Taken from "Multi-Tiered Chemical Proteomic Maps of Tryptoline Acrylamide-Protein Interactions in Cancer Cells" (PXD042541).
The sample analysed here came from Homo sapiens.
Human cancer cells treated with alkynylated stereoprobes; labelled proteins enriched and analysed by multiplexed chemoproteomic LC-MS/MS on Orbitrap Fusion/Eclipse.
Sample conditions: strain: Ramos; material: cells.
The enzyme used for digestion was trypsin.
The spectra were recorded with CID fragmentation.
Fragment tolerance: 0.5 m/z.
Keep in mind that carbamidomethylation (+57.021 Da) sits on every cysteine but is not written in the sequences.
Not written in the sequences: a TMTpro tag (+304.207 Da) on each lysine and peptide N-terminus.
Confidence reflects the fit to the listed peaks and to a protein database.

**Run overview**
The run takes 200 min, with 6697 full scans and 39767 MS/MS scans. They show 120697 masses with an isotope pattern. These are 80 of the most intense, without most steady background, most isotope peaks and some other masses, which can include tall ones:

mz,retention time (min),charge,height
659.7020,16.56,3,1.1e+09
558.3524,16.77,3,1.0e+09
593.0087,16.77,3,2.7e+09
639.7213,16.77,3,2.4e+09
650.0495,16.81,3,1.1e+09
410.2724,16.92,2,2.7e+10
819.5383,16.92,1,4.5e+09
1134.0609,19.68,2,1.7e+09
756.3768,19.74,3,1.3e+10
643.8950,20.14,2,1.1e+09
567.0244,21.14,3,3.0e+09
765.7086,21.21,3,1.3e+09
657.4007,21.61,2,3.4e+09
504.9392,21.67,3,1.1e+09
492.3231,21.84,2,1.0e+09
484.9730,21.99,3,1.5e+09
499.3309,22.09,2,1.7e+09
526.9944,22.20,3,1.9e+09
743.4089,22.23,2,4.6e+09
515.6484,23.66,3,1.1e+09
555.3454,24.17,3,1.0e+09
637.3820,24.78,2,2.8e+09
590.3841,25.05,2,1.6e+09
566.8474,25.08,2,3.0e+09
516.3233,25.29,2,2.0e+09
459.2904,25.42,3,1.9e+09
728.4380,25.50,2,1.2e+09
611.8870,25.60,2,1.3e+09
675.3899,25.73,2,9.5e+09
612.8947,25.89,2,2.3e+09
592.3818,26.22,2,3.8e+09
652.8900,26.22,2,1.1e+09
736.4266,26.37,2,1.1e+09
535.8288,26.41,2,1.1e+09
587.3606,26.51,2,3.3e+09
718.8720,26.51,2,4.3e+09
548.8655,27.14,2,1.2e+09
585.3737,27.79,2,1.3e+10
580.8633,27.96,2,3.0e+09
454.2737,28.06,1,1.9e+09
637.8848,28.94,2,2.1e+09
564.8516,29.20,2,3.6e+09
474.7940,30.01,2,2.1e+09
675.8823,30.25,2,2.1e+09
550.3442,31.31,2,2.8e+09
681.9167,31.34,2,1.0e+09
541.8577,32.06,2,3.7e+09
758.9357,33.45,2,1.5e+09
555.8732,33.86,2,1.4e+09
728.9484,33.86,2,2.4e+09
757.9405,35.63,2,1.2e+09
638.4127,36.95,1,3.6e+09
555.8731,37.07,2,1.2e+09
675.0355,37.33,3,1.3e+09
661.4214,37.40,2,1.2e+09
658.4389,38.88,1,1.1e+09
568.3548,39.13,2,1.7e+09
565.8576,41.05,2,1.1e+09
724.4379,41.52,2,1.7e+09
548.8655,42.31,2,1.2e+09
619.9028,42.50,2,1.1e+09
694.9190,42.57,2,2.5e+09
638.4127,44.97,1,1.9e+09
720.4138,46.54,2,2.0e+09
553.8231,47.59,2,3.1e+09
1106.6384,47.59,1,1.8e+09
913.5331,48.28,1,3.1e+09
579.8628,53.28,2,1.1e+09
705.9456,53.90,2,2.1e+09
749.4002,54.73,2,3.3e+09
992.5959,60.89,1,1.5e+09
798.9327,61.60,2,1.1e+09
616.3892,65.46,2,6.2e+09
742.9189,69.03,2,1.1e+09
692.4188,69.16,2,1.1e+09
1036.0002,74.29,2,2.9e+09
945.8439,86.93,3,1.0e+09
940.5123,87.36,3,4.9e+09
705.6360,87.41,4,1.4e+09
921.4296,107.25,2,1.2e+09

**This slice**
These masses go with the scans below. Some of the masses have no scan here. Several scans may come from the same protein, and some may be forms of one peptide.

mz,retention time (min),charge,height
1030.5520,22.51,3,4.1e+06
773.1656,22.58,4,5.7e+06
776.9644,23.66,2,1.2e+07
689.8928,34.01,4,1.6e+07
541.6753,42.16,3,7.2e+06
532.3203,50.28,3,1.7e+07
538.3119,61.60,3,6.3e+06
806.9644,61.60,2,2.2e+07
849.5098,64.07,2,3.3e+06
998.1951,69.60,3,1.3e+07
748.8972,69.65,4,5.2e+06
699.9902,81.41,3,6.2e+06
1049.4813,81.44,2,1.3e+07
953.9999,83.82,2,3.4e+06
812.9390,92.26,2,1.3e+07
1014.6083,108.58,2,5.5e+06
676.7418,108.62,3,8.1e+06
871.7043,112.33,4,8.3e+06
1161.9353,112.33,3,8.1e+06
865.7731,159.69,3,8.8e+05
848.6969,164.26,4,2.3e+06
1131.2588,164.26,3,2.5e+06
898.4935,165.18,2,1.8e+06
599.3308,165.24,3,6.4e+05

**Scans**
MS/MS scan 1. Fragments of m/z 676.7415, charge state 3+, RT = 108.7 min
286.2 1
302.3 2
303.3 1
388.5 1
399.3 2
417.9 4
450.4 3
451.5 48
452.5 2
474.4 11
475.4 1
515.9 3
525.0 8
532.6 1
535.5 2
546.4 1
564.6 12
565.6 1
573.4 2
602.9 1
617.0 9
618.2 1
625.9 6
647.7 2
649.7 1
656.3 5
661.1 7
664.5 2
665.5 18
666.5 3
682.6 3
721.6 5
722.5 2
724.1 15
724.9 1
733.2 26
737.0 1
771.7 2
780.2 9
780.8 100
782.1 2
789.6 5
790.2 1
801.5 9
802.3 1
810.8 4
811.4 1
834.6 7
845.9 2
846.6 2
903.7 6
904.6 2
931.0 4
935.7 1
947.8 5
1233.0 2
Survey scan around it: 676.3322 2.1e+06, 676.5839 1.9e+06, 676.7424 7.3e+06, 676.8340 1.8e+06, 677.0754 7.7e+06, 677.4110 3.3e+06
Suggested sequence: SSELIITDSITLK
Confidence: near certain
From: Dual specificity protein kinase TTK (TTK, P33981)
Fragment ions: b12-H2O++ (780.8) | y1 (451.5) | b11++ (733.2) | y3 (665.5) | b11-H2O++ (724.1) | y2 (564.6) | b6++ (474.4) | b9-H2O++ (617.0) | b7++ (525.0) | b5 (834.6) | b9++ (625.9) | b12++ (789.6) | b6 (947.8) | b4 (721.6) | b10++ (682.6) | y3 iso1 (666.5) | y1 iso1 (452.5) | b8-H2O++ (573.4) | b4 iso1 (722.5) | y2 iso1 (565.6)

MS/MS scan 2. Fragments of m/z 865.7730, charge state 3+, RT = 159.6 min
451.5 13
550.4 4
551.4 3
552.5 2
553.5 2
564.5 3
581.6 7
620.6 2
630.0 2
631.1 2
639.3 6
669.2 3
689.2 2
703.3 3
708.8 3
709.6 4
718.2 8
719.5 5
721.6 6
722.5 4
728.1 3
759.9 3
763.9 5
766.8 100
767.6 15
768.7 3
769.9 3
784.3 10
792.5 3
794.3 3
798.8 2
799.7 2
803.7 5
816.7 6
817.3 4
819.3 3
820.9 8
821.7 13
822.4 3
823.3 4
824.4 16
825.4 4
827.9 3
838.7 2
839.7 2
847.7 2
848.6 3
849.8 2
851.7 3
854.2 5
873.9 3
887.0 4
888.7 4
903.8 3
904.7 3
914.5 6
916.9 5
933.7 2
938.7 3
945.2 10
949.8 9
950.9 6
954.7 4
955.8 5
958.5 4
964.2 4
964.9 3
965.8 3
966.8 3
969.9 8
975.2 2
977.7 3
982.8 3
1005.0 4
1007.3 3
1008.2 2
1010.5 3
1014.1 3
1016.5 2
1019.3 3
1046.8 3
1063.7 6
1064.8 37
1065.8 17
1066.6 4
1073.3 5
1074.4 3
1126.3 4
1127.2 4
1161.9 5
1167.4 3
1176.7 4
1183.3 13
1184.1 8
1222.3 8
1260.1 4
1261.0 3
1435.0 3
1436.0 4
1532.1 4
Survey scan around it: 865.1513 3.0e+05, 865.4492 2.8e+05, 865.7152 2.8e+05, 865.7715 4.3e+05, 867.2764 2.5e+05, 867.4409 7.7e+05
Suggested sequence: LSSEVEDPPPYLMMDELLGR
Confidence: very likely
From: Mitochondrial tRNA methylthiotransferase CDK5RAP1 (CDK5RAP1, Q96SZ6)
Fragment ions: y13++ (766.8) | b7 (1064.8) | b7 iso1 (1065.8) | y14++ (824.4) | b6 (949.8) | y12++ (718.2) | b6 iso1 (950.9) | b4 (721.6) | b8 (1161.9) | y13 (1532.1) | y12 (1435.0) | a3 (564.5)

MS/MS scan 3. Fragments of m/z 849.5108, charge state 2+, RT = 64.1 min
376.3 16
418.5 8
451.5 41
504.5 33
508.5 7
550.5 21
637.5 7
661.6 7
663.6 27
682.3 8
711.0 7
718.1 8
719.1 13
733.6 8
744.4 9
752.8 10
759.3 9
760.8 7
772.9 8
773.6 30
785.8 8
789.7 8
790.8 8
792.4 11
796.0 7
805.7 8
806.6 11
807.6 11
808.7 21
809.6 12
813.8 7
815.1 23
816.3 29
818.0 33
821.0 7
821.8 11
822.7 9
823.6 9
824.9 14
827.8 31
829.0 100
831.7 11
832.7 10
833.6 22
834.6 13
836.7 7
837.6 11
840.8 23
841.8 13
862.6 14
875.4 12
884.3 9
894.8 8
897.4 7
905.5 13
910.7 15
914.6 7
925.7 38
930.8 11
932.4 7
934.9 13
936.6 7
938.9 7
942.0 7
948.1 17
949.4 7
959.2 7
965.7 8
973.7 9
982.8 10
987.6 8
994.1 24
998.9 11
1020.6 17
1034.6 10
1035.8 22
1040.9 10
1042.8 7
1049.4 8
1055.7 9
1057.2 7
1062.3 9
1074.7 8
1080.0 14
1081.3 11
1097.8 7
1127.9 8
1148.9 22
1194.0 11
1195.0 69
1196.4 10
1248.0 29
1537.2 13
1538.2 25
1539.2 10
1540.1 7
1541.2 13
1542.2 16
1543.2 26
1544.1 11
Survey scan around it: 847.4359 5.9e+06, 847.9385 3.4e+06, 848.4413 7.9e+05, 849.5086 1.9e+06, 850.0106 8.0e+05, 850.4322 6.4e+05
Suggested sequence: AQPGDYVLVK
Confidence: near certain
From: Mitochondrial tRNA methylthiotransferase CDK5RAP1 (CDK5RAP1, Q96SZ6)
Fragment ions: y8 (1195.0) | y1 (451.5) | y5 (925.7) | b2 (504.5) | b5 (773.6) | y3 (663.6) | parent-H2O++ (840.8) | b8 (1148.9) | y2 (550.5) | b1 (376.3) | y6 (1040.9) | b6 (936.6) | y7 (1097.8)

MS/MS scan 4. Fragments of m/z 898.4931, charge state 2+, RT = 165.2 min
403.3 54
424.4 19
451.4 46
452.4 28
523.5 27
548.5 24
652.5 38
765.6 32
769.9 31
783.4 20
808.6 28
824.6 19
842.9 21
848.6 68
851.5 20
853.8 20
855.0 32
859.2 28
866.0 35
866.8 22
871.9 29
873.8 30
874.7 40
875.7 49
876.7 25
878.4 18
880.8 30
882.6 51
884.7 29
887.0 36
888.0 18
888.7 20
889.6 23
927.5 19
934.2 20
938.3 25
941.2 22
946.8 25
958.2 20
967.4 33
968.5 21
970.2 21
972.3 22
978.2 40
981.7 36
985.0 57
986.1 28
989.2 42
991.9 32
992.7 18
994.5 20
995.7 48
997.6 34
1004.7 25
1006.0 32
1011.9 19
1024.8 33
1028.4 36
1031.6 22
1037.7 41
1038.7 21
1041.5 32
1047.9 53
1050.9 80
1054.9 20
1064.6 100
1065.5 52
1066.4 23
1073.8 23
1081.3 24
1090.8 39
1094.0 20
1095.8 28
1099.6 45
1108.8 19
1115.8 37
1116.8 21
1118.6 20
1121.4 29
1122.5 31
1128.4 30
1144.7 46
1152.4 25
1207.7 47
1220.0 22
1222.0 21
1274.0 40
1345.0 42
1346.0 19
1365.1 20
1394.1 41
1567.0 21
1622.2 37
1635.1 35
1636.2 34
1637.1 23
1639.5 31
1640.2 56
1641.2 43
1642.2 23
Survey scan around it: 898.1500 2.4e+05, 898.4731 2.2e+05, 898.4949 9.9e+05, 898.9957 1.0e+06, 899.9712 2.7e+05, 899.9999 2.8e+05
Suggested sequence: FAELETILGDIDR
Confidence: near certain
From: Crooked neck-like protein 1 (CRNKL1, Q9BZJ0)
Fragment ions: y3 (403.3) | b6 (995.7) | y10 (1144.7) | y12 (1345.0) | b3 (652.5) | b4 (765.6) | b1 (452.4) | b2 (523.5) | parent-H2O++ (889.6) | y9 (1031.6) | b8 (1222.0) | a1 (424.4) | b7 (1108.8) | y12 iso1 (1346.0)

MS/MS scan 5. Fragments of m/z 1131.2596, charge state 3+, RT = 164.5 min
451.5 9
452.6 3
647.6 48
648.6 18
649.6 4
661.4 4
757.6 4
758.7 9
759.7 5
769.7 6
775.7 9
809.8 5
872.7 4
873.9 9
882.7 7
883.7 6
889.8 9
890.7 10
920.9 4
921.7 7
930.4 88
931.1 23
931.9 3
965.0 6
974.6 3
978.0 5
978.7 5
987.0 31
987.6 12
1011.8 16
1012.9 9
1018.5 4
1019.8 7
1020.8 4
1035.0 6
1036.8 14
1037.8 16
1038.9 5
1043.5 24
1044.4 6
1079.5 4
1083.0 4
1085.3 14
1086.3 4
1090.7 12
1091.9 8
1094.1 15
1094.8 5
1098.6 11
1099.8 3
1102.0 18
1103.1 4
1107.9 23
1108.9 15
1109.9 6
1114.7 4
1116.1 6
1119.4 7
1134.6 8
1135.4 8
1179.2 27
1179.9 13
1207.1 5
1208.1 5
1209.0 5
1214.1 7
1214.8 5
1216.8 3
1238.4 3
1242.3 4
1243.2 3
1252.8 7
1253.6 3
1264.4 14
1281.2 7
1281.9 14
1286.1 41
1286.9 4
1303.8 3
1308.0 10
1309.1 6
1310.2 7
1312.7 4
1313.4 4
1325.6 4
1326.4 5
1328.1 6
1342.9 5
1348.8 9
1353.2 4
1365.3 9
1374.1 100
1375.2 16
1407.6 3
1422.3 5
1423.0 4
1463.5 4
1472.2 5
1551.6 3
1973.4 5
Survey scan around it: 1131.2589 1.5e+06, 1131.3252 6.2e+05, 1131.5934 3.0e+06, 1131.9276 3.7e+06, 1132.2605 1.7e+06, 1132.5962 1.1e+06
Suggested sequence: DTTFLESDCDEQLLITVAFNQPVK
Confidence: near certain
From: Thioredoxin-like protein 1 (TXNL1, O43396)
Fragment ions: b13++ (930.4) | y3 (647.6) | b15++ (1043.5) | y7 (1107.9) | y3 iso1 (648.6) | b6 (1011.8) | y7 iso1 (1108.9) | y6 (1036.8) | b7 (1098.6) | y9 (1308.0) | y4-NH3 (758.7) | y5 (889.8) | y4 (775.7) | y1 (451.5) | b6 iso1 (1012.9) | b5 (882.7) | y6-NH3 (1019.8) | y9 iso1 (1309.1) | b4 (769.7) | y4-NH3 iso1 (759.7) | y8 (1207.1) | y5-NH3 (872.7) | y6-NH3 iso1 (1020.8) | y1 iso1 (452.6) | b7 iso1 (1099.8)

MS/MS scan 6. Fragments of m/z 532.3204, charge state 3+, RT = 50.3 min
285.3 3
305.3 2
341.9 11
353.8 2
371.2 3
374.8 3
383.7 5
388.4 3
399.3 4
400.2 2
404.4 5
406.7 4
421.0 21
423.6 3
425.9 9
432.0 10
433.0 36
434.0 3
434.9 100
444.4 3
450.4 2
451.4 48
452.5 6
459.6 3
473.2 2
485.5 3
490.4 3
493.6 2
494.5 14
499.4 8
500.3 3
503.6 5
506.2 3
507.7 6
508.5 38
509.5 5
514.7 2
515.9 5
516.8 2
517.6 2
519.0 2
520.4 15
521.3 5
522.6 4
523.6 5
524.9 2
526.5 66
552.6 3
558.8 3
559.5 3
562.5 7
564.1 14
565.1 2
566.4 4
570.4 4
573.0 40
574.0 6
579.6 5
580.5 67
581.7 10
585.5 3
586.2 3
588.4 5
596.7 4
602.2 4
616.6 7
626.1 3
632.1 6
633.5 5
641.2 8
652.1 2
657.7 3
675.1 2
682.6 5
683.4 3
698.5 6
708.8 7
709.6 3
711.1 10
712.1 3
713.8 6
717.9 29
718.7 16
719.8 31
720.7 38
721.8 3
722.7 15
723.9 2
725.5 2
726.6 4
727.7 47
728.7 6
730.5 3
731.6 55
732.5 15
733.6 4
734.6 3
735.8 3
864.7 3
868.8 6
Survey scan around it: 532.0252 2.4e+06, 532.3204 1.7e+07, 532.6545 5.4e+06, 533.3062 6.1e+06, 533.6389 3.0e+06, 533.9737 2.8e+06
Suggested sequence: VVLDHFEK
Confidence: near certain
From: tRNA (cytosine(34)-C(5))-methyltransferase, mitochondrial (NSUN3, Q9H649)
Fragment ions: b5++ (434.9) | y2 (580.5) | parent-H2O+++ (526.5) | b4 (731.6) | y1 (451.4) | y3 (727.7) | b7++ (573.0) | b6++ (508.5) | y4++ (433.0) | b4 iso1 (732.5) | b7-H2O++ (564.1) | y2 iso1 (581.7) | b5-H2O++ (425.9) | b6-H2O++ (499.4) | b3 (616.6) | y1 iso1 (452.5) | y3 iso1 (728.7) | b1 (404.4) | b2 (503.6) | y4 (864.7)

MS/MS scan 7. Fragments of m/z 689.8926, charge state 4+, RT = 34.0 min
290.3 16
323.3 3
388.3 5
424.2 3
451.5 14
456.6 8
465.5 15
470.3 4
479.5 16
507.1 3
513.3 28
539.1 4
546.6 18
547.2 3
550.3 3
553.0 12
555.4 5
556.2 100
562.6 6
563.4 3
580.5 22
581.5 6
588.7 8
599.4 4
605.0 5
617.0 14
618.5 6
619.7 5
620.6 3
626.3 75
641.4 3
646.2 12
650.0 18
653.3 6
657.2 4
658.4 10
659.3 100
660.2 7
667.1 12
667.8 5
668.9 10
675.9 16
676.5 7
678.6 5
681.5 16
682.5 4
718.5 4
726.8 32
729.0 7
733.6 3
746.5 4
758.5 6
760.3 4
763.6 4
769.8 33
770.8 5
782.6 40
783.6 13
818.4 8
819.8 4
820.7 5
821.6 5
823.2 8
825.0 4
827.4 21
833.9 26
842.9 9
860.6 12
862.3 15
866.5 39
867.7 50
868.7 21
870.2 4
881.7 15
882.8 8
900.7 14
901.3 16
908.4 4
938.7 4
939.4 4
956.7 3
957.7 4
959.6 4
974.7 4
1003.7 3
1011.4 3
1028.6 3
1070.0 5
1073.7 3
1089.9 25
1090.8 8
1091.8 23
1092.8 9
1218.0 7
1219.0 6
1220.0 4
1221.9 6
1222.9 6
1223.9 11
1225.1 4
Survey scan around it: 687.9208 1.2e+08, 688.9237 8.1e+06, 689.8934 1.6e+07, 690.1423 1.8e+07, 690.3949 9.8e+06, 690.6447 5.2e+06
Suggested sequence: SVQNSHFKEPLVSDEK
Confidence: near certain
From: Dual specificity protein kinase TTK (TTK, P33981)
Fragment ions: b12+++ (659.3) | b9+++ (556.2) | b11+++ (626.3) | y4 (782.6) | b14+++ (726.8) | b8+++ (513.3) | b9++ (833.9) | y7 (1091.8) | y2 (580.5) | y9++ (827.4) | y7++ (546.6) | y12+++ (675.9) | b6++ (479.5) | y5 (881.7) | y1 (451.5) | y10++ (900.7) | y4 iso1 (783.6) | b7++ (553.0) | y7 iso1 (1092.8) | b10+++ (588.7) | y5 iso1 (882.8) | y2 iso1 (581.5) | b5 (820.7) | b6 (957.7) | b4 (733.6)

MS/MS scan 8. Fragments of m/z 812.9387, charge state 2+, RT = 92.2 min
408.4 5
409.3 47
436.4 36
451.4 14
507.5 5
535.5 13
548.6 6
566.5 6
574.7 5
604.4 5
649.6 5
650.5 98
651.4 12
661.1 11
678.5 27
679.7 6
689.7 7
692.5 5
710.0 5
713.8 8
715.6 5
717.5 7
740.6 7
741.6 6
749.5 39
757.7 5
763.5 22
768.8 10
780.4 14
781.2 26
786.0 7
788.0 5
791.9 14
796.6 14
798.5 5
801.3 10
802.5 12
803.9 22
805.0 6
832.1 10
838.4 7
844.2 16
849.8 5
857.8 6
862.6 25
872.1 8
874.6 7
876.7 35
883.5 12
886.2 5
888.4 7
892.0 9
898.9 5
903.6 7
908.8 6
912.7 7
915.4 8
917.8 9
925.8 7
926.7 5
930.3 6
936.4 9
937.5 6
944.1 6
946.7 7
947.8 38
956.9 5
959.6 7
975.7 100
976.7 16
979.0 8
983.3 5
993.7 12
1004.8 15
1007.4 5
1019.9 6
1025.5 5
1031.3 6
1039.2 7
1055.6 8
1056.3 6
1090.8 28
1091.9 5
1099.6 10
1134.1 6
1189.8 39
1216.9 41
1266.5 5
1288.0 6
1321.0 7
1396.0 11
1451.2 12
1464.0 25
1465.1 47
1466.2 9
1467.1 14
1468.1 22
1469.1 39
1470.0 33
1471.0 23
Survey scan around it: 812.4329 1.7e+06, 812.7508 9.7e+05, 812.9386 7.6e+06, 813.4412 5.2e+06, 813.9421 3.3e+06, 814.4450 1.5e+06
Suggested sequence: MVDILAGPDAYR
Confidence: near certain
From: Mitochondrial tRNA methylthiotransferase CDK5RAP1 (CDK5RAP1, Q96SZ6)
Fragment ions: y9 (975.7) | b3 (650.5) | y3 (409.3) | b9 (1216.9) | y7 (749.5) | y11 (1189.8) | b6 (947.8) | b1 (436.4) | b5 (876.7) | y10 (1090.8) | y6 (678.5) | y8 (862.6) | parent-H2O++ (803.9) | b4 (763.5) | y9 iso1 (976.7) | b7 (1004.8) | b2 (535.5) | b3 iso1 (651.4) | b11 (1451.2) | b10 (1288.0) | y6 iso1 (679.7) | y10 iso1 (1091.9) | a1 (408.4) | y5-NH3 (604.4)

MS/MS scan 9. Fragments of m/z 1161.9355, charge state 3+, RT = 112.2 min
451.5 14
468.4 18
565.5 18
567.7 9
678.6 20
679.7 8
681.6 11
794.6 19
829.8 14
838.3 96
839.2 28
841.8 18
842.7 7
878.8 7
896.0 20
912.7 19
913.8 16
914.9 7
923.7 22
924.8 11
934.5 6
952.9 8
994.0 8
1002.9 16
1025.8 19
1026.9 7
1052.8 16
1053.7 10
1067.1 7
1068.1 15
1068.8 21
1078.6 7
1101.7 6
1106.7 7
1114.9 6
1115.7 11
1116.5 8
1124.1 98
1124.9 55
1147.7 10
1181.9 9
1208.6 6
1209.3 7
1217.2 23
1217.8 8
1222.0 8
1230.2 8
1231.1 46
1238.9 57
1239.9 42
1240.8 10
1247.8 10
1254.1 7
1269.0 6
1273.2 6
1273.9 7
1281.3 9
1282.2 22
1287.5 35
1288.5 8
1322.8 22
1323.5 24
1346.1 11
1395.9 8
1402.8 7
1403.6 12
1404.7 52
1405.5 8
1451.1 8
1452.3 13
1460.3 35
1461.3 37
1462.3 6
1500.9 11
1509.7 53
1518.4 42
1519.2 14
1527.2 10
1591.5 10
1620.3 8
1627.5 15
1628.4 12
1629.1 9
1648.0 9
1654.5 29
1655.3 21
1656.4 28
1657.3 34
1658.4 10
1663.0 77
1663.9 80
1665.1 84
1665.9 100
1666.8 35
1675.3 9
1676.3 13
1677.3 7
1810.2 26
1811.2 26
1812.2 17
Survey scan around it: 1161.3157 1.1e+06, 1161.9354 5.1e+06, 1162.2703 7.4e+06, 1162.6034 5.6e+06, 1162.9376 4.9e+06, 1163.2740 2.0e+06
Suggested sequence: YVNLEEADNQTLDSYRNEIAYLNK
Confidence: near certain
From: Dual specificity protein kinase TTK (TTK, P33981)
Fragment ions: b22++ (1460.3) | y12++ (896.0) | y3 (678.6) | y10++ or b4 (794.6) | y5 (912.7) | y6 (1025.8) | y2 (565.5) | b1 (468.4) | y14++ (1002.9) | y1 (451.5) | b21++ (1403.6) | y20++ (1346.1) | b3 (681.6) | y19++ (1281.3) | b18++ (1230.2) | y3 iso1 (679.7) | y6 iso1 (1026.9)

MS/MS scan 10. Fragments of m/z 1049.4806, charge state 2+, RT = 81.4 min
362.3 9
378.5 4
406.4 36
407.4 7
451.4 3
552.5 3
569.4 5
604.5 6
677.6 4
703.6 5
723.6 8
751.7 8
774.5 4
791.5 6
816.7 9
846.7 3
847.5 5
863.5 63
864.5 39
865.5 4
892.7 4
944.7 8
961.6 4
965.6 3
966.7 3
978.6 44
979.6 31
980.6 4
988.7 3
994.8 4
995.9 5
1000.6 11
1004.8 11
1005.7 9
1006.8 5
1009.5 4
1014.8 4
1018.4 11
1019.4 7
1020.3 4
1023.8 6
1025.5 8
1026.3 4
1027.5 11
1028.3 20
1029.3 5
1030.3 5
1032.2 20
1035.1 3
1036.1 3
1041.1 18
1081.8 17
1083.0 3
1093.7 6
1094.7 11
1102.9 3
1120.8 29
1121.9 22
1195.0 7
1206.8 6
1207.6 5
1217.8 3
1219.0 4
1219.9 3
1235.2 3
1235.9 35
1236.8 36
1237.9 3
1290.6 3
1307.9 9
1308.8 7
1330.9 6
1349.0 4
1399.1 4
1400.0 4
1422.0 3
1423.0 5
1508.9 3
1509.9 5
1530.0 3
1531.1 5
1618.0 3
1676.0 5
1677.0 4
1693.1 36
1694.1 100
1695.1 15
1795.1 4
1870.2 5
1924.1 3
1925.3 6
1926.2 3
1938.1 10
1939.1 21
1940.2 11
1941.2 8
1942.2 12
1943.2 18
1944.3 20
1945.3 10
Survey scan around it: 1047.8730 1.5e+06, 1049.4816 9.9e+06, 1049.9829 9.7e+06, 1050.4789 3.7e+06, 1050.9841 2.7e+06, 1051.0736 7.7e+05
Suggested sequence: TPSSNTLDDYMSCFR
Confidence: near certain
From: Dual specificity protein kinase TTK (TTK, P33981)
Fragment ions: y6 (863.5) | y7 (978.6) | y6 iso1 (864.5) | y14 (1693.1) | b1 (406.4) | b9 (1235.9) | y7 iso1 (979.6) | b8 (1120.8) | b8 iso1 (1121.9) | y10 (1307.9) | y10 iso1 (1308.8) | b1 iso1 (407.4) | b5 (791.5) | y9 (1206.8) | y8 (1093.7) | y9 iso1 (1207.6) | y4 (569.4) | b6 (892.7) | a1 (378.5) | b4 (677.6) | y7-NH3 (961.6) | b5-NH3 (774.5) | b11 (1530.0) | b8-H2O (1102.9) | b7-NH3 (988.7) | y4-NH3 (552.5) | b14 (1924.1) | b9-H2O (1217.8) | y12 (1508.9)

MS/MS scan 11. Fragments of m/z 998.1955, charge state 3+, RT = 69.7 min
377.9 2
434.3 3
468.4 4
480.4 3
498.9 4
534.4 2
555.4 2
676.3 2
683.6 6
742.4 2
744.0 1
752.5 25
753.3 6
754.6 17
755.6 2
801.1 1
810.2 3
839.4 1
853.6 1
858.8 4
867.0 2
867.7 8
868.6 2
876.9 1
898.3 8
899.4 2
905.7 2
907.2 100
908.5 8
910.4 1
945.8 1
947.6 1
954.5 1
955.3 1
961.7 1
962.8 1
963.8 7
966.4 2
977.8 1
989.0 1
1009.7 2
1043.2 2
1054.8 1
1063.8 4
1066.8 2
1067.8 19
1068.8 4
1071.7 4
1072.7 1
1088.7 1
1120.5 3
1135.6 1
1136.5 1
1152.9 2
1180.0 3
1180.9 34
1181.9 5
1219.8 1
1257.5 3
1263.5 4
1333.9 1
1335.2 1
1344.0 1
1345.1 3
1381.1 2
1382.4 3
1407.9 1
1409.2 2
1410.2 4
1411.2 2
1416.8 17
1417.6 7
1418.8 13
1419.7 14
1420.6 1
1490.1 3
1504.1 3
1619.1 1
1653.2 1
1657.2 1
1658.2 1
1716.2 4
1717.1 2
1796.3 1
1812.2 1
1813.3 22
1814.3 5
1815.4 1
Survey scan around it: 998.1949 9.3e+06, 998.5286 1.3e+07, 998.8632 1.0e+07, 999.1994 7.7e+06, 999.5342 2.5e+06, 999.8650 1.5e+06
Suggested sequence: YSQAIEALPPDKYGQNESFAR
Confidence: near certain
From: Dual specificity protein kinase TTK (TTK, P33981)
Fragment ions: y13++ (907.2) | b8 (1180.9) | y10++ (752.5) | y13 (1813.3) | b7 (1067.8) | b4 (754.6) | b5 (867.7) | y8 (908.5) | y13-H2O++ (898.3) | y14++ (963.8) | b3 (683.6) | b8 iso1 (1181.9) | y13 iso1 (1814.3) | b1 (468.4) | y20++ (1263.5) | y12 (1716.2) | y12++ (858.8) | y16++ (1063.8) | b7 iso1 (1068.8) | b20++ (1410.2) | y17++ (1120.5) | y4 (480.4) | b17++ (1257.5) | y11++ (810.2) | y10 (1504.1) | b11 (1490.1) | b4 iso1 (755.6) | b2 (555.4) | a8 (1152.9) | b5 iso1 (868.6) | y12 iso1 (1717.1)

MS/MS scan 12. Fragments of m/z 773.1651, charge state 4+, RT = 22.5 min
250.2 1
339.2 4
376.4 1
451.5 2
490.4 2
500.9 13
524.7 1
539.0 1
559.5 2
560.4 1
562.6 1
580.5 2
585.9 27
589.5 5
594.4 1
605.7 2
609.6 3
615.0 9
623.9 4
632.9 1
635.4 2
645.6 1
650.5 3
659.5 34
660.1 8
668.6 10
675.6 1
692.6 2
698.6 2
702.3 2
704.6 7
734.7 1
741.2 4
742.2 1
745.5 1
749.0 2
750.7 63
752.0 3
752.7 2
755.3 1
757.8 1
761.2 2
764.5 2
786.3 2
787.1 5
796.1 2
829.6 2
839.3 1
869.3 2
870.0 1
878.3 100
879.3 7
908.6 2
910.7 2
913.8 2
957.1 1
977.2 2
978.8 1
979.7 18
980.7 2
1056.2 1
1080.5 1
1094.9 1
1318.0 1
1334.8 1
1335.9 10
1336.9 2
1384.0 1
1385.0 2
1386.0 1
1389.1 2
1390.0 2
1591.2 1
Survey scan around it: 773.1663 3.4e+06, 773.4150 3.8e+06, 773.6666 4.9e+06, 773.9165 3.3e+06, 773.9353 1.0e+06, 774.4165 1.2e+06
Suggested sequence: AQTSTDAPTSAPSAPPSTPTPSAGKR
Confidence: near certain
From: SURP and G-patch domain-containing protein 1 (SUGP1, Q8IWZ8)
Fragment ions: y15++ (878.3) | y12++ (750.7) | y15+++ (585.9) | b7 (979.7) | b11 (1335.9) | b11++ (668.6) | y19+++ (704.6) | b14-H2O++ (787.1) | y16+++ (609.6) | y11++ (702.3) | y13++ (786.3) | b14++ (796.1) | b6 (908.6) | b7 iso1 (980.7) | b11 iso1 (1336.9)

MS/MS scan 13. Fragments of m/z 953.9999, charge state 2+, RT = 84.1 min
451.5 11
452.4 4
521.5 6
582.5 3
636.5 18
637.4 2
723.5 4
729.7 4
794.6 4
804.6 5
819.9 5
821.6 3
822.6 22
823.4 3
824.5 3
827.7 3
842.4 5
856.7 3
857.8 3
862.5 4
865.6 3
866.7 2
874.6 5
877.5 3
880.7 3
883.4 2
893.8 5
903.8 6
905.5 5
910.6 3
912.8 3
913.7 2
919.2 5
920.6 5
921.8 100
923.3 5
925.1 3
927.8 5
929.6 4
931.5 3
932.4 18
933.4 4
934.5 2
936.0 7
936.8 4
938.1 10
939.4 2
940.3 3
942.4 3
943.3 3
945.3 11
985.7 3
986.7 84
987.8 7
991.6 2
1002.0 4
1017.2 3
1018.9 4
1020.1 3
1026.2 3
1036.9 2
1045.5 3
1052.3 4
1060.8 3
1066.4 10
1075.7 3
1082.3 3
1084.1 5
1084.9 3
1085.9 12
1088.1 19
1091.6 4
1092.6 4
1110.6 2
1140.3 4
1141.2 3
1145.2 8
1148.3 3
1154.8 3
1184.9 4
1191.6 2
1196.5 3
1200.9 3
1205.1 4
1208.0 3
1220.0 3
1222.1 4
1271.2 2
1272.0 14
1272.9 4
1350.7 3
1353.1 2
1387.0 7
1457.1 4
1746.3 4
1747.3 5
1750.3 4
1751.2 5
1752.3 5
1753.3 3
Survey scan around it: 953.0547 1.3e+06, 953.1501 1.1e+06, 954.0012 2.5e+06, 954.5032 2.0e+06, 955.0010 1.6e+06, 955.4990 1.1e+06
Suggested sequence: TDDSVVPCFMK
Confidence: near certain
From: Dual specificity protein kinase TTK (TTK, P33981)
Fragment ions: b6 (921.8) | y5 (986.7) | b5 (822.6) | b3 (636.5) | y8 (1272.0) | y6 (1085.9) | y1 (451.5) | parent-H2O++ (945.3) | y5 iso1 (987.8) | y9 (1387.0) | b2 (521.5) | b5-H2O (804.6) | y3 (729.7) | a5 (794.6) | y8 iso1 (1272.9) | y7 (1184.9) | b7 (1018.9) | y1 iso1 (452.4) | b4 (723.5) | y2 (582.5) | b3 iso1 (637.4)

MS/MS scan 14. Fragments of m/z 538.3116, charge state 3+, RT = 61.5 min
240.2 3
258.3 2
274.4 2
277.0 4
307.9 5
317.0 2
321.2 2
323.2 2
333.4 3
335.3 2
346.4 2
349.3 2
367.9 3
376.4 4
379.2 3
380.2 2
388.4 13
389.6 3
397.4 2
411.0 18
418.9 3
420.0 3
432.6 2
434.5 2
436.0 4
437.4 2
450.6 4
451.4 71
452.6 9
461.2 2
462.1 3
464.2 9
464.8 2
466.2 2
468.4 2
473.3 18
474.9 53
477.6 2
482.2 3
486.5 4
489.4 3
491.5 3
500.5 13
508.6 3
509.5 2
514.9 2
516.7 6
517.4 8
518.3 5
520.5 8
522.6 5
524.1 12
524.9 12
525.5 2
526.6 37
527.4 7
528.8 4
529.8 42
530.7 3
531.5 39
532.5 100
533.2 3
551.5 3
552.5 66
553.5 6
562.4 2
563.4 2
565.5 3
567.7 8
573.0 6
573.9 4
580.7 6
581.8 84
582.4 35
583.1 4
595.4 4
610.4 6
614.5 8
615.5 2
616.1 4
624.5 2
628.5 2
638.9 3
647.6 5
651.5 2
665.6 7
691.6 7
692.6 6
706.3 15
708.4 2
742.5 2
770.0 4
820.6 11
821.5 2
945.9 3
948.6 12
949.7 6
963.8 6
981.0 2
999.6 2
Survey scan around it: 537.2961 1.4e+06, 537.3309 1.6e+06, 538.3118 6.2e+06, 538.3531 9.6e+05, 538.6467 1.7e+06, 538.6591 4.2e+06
Suggested sequence: EWAEQLTK
Confidence: very likely
From: SURP and G-patch domain-containing protein 1 (SUGP1, Q8IWZ8)
Fragment ions: parent-H2O+++ (532.5) | b7++ (581.8) | y1 (451.4) | y2 (552.5) | b5++ (474.9) | b6++ (531.5) | b4++ (411.0) | y4-H2O++ (388.4) | b5 (948.6) | b4 (820.6) | y1 iso1 (452.6) | y3 (665.6) | b5 iso1 (949.7) | y2 iso1 (553.5) | y3-H2O (647.6) | y4++ (397.4) | b4 iso1 (821.5)

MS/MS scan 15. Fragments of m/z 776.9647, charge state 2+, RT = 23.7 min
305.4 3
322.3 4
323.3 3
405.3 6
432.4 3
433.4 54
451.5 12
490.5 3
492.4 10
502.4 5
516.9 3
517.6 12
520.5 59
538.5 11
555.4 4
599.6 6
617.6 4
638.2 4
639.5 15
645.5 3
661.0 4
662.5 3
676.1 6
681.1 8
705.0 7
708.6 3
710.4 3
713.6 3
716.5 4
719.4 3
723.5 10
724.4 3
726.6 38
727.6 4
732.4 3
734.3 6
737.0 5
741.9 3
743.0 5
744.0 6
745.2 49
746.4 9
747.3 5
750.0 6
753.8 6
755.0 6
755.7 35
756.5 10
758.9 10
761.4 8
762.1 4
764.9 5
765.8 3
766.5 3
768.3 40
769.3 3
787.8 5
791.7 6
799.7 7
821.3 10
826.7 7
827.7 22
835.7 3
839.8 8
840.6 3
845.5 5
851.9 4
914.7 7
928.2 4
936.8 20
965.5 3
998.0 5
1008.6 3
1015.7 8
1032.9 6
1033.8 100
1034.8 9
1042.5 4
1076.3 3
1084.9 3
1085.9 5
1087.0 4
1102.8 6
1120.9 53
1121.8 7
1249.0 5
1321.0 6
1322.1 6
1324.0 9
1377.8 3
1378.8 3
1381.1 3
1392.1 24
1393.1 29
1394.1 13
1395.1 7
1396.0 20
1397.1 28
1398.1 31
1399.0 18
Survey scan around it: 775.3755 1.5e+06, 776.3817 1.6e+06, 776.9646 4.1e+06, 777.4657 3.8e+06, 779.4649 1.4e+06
Suggested sequence: QSPPISTSK
Confidence: near certain
From: Dual specificity protein kinase TTK (TTK, P33981)
Fragment ions: y7 (1033.8) | b2 (520.5) | b1 (433.4) | y8 (1120.9) | parent-H2O++ (768.3) | y4 (726.6) | b5 (827.7) | y6 (936.8) | y3 (639.5) | y1 (451.5) | y7++ (517.6) | y2 (538.5) | a2 (492.4) | y7 iso1 (1034.8) | y5 (839.8) | b7 (1015.7) | b6 (914.7) | y8 iso1 (1121.8) | a1 (405.3) | b3-H2O (599.6) | b2-H2O (502.4) | y4 iso1 (727.6) | b3 (617.6) | y4-H2O (708.6) | y5 iso1 (840.6)

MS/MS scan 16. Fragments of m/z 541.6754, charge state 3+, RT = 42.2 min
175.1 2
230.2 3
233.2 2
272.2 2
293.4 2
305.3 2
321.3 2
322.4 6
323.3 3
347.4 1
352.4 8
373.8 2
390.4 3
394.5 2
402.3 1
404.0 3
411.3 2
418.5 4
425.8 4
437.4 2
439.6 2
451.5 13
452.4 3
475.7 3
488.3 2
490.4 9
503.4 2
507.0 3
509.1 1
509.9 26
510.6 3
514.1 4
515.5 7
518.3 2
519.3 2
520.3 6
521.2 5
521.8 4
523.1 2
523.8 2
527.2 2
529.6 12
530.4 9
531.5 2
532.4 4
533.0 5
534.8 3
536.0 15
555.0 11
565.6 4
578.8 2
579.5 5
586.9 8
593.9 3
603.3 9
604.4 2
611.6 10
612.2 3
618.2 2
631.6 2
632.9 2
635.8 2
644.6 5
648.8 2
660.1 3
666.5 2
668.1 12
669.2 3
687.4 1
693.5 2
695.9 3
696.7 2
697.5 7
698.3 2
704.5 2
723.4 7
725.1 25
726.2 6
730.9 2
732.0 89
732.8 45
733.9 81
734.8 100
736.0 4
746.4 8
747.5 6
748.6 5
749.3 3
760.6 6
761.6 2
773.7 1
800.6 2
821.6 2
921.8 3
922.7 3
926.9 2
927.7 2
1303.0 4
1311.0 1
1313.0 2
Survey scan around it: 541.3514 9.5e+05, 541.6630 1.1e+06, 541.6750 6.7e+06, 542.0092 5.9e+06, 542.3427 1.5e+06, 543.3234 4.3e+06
Suggested sequence: LKEEILNR
Confidence: very likely
From: Mitochondrial tRNA methylthiotransferase CDK5RAP1 (CDK5RAP1, Q96SZ6)
Fragment ions: b7++ (725.1) | parent-H2O+++ (536.0) | b6++ (668.1) | b4++ (555.0) | b5++ (611.6) | b3++ (490.4) | y7++ (603.3) | y4 (515.5) | y5 (644.6) | b1 (418.5) | b2++ (425.8) | a1 (390.4) | y1 (175.1)

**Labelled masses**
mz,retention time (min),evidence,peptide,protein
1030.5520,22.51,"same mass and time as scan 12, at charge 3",AQTSTDAPTSAPSAPPSTPTPSAGKR,SUGP1
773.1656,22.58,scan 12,AQTSTDAPTSAPSAPPSTPTPSAGKR,SUGP1
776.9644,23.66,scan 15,QSPPISTSK,TTK
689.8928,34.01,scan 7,SVQNSHFKEPLVSDEK,TTK
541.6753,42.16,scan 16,LKEEILNR,CDK5RAP1
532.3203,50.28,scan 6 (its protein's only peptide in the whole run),VVLDHFEK,NSUN3 (rests on one peptide)
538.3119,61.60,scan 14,EWAEQLTK,SUGP1
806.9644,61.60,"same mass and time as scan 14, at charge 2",EWAEQLTK,SUGP1
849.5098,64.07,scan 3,AQPGDYVLVK,CDK5RAP1
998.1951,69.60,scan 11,YSQAIEALPPDKYGQNESFAR,TTK
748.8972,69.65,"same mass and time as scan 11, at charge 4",YSQAIEALPPDKYGQNESFAR,TTK
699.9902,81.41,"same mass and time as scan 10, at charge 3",TPSSNTLDDYMSCFR,TTK
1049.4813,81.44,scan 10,TPSSNTLDDYMSCFR,TTK
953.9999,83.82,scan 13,TDDSVVPCFMK,TTK
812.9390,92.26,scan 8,MVDILAGPDAYR,CDK5RAP1
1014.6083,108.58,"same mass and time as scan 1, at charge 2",SSELIITDSITLK,TTK
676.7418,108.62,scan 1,SSELIITDSITLK,TTK
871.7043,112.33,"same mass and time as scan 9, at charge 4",YVNLEEADNQTLDSYRNEIAYLNK,TTK
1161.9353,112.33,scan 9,YVNLEEADNQTLDSYRNEIAYLNK,TTK
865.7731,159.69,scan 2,LSSEVEDPPPYLMMDELLGR,CDK5RAP1
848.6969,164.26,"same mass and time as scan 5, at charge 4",DTTFLESDCDEQLLITVAFNQPVK,TXNL1
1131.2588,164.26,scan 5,DTTFLESDCDEQLLITVAFNQPVK,TXNL1
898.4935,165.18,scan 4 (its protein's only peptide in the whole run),FAELETILGDIDR,CRNKL1 (rests on one peptide)
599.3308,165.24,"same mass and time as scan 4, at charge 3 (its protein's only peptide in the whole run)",FAELETILGDIDR,CRNKL1 (rests on one peptide)

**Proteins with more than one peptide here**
- Scans 1, 7, 9, 10, 11, 13 and 15: 7 peptides of Dual specificity protein kinase TTK (TTK, P33981). These scans cover residues 91-111, 288-298, 329-357, 435-443, 453-467 and 554-577 of its 857 residues.
- Scans 2, 3, 8 and 16: 4 peptides of Mitochondrial tRNA methylthiotransferase CDK5RAP1 (CDK5RAP1, Q96SZ6). These scans cover residues 79-98, 188-195, 198-209 and 566-575 of its 601 residues.
- Scans 12 and 14: 2 peptides of SURP and G-patch domain-containing protein 1 (SUGP1, Q8IWZ8). These scans cover residues 99-124 and 510-517 of its 645 residues.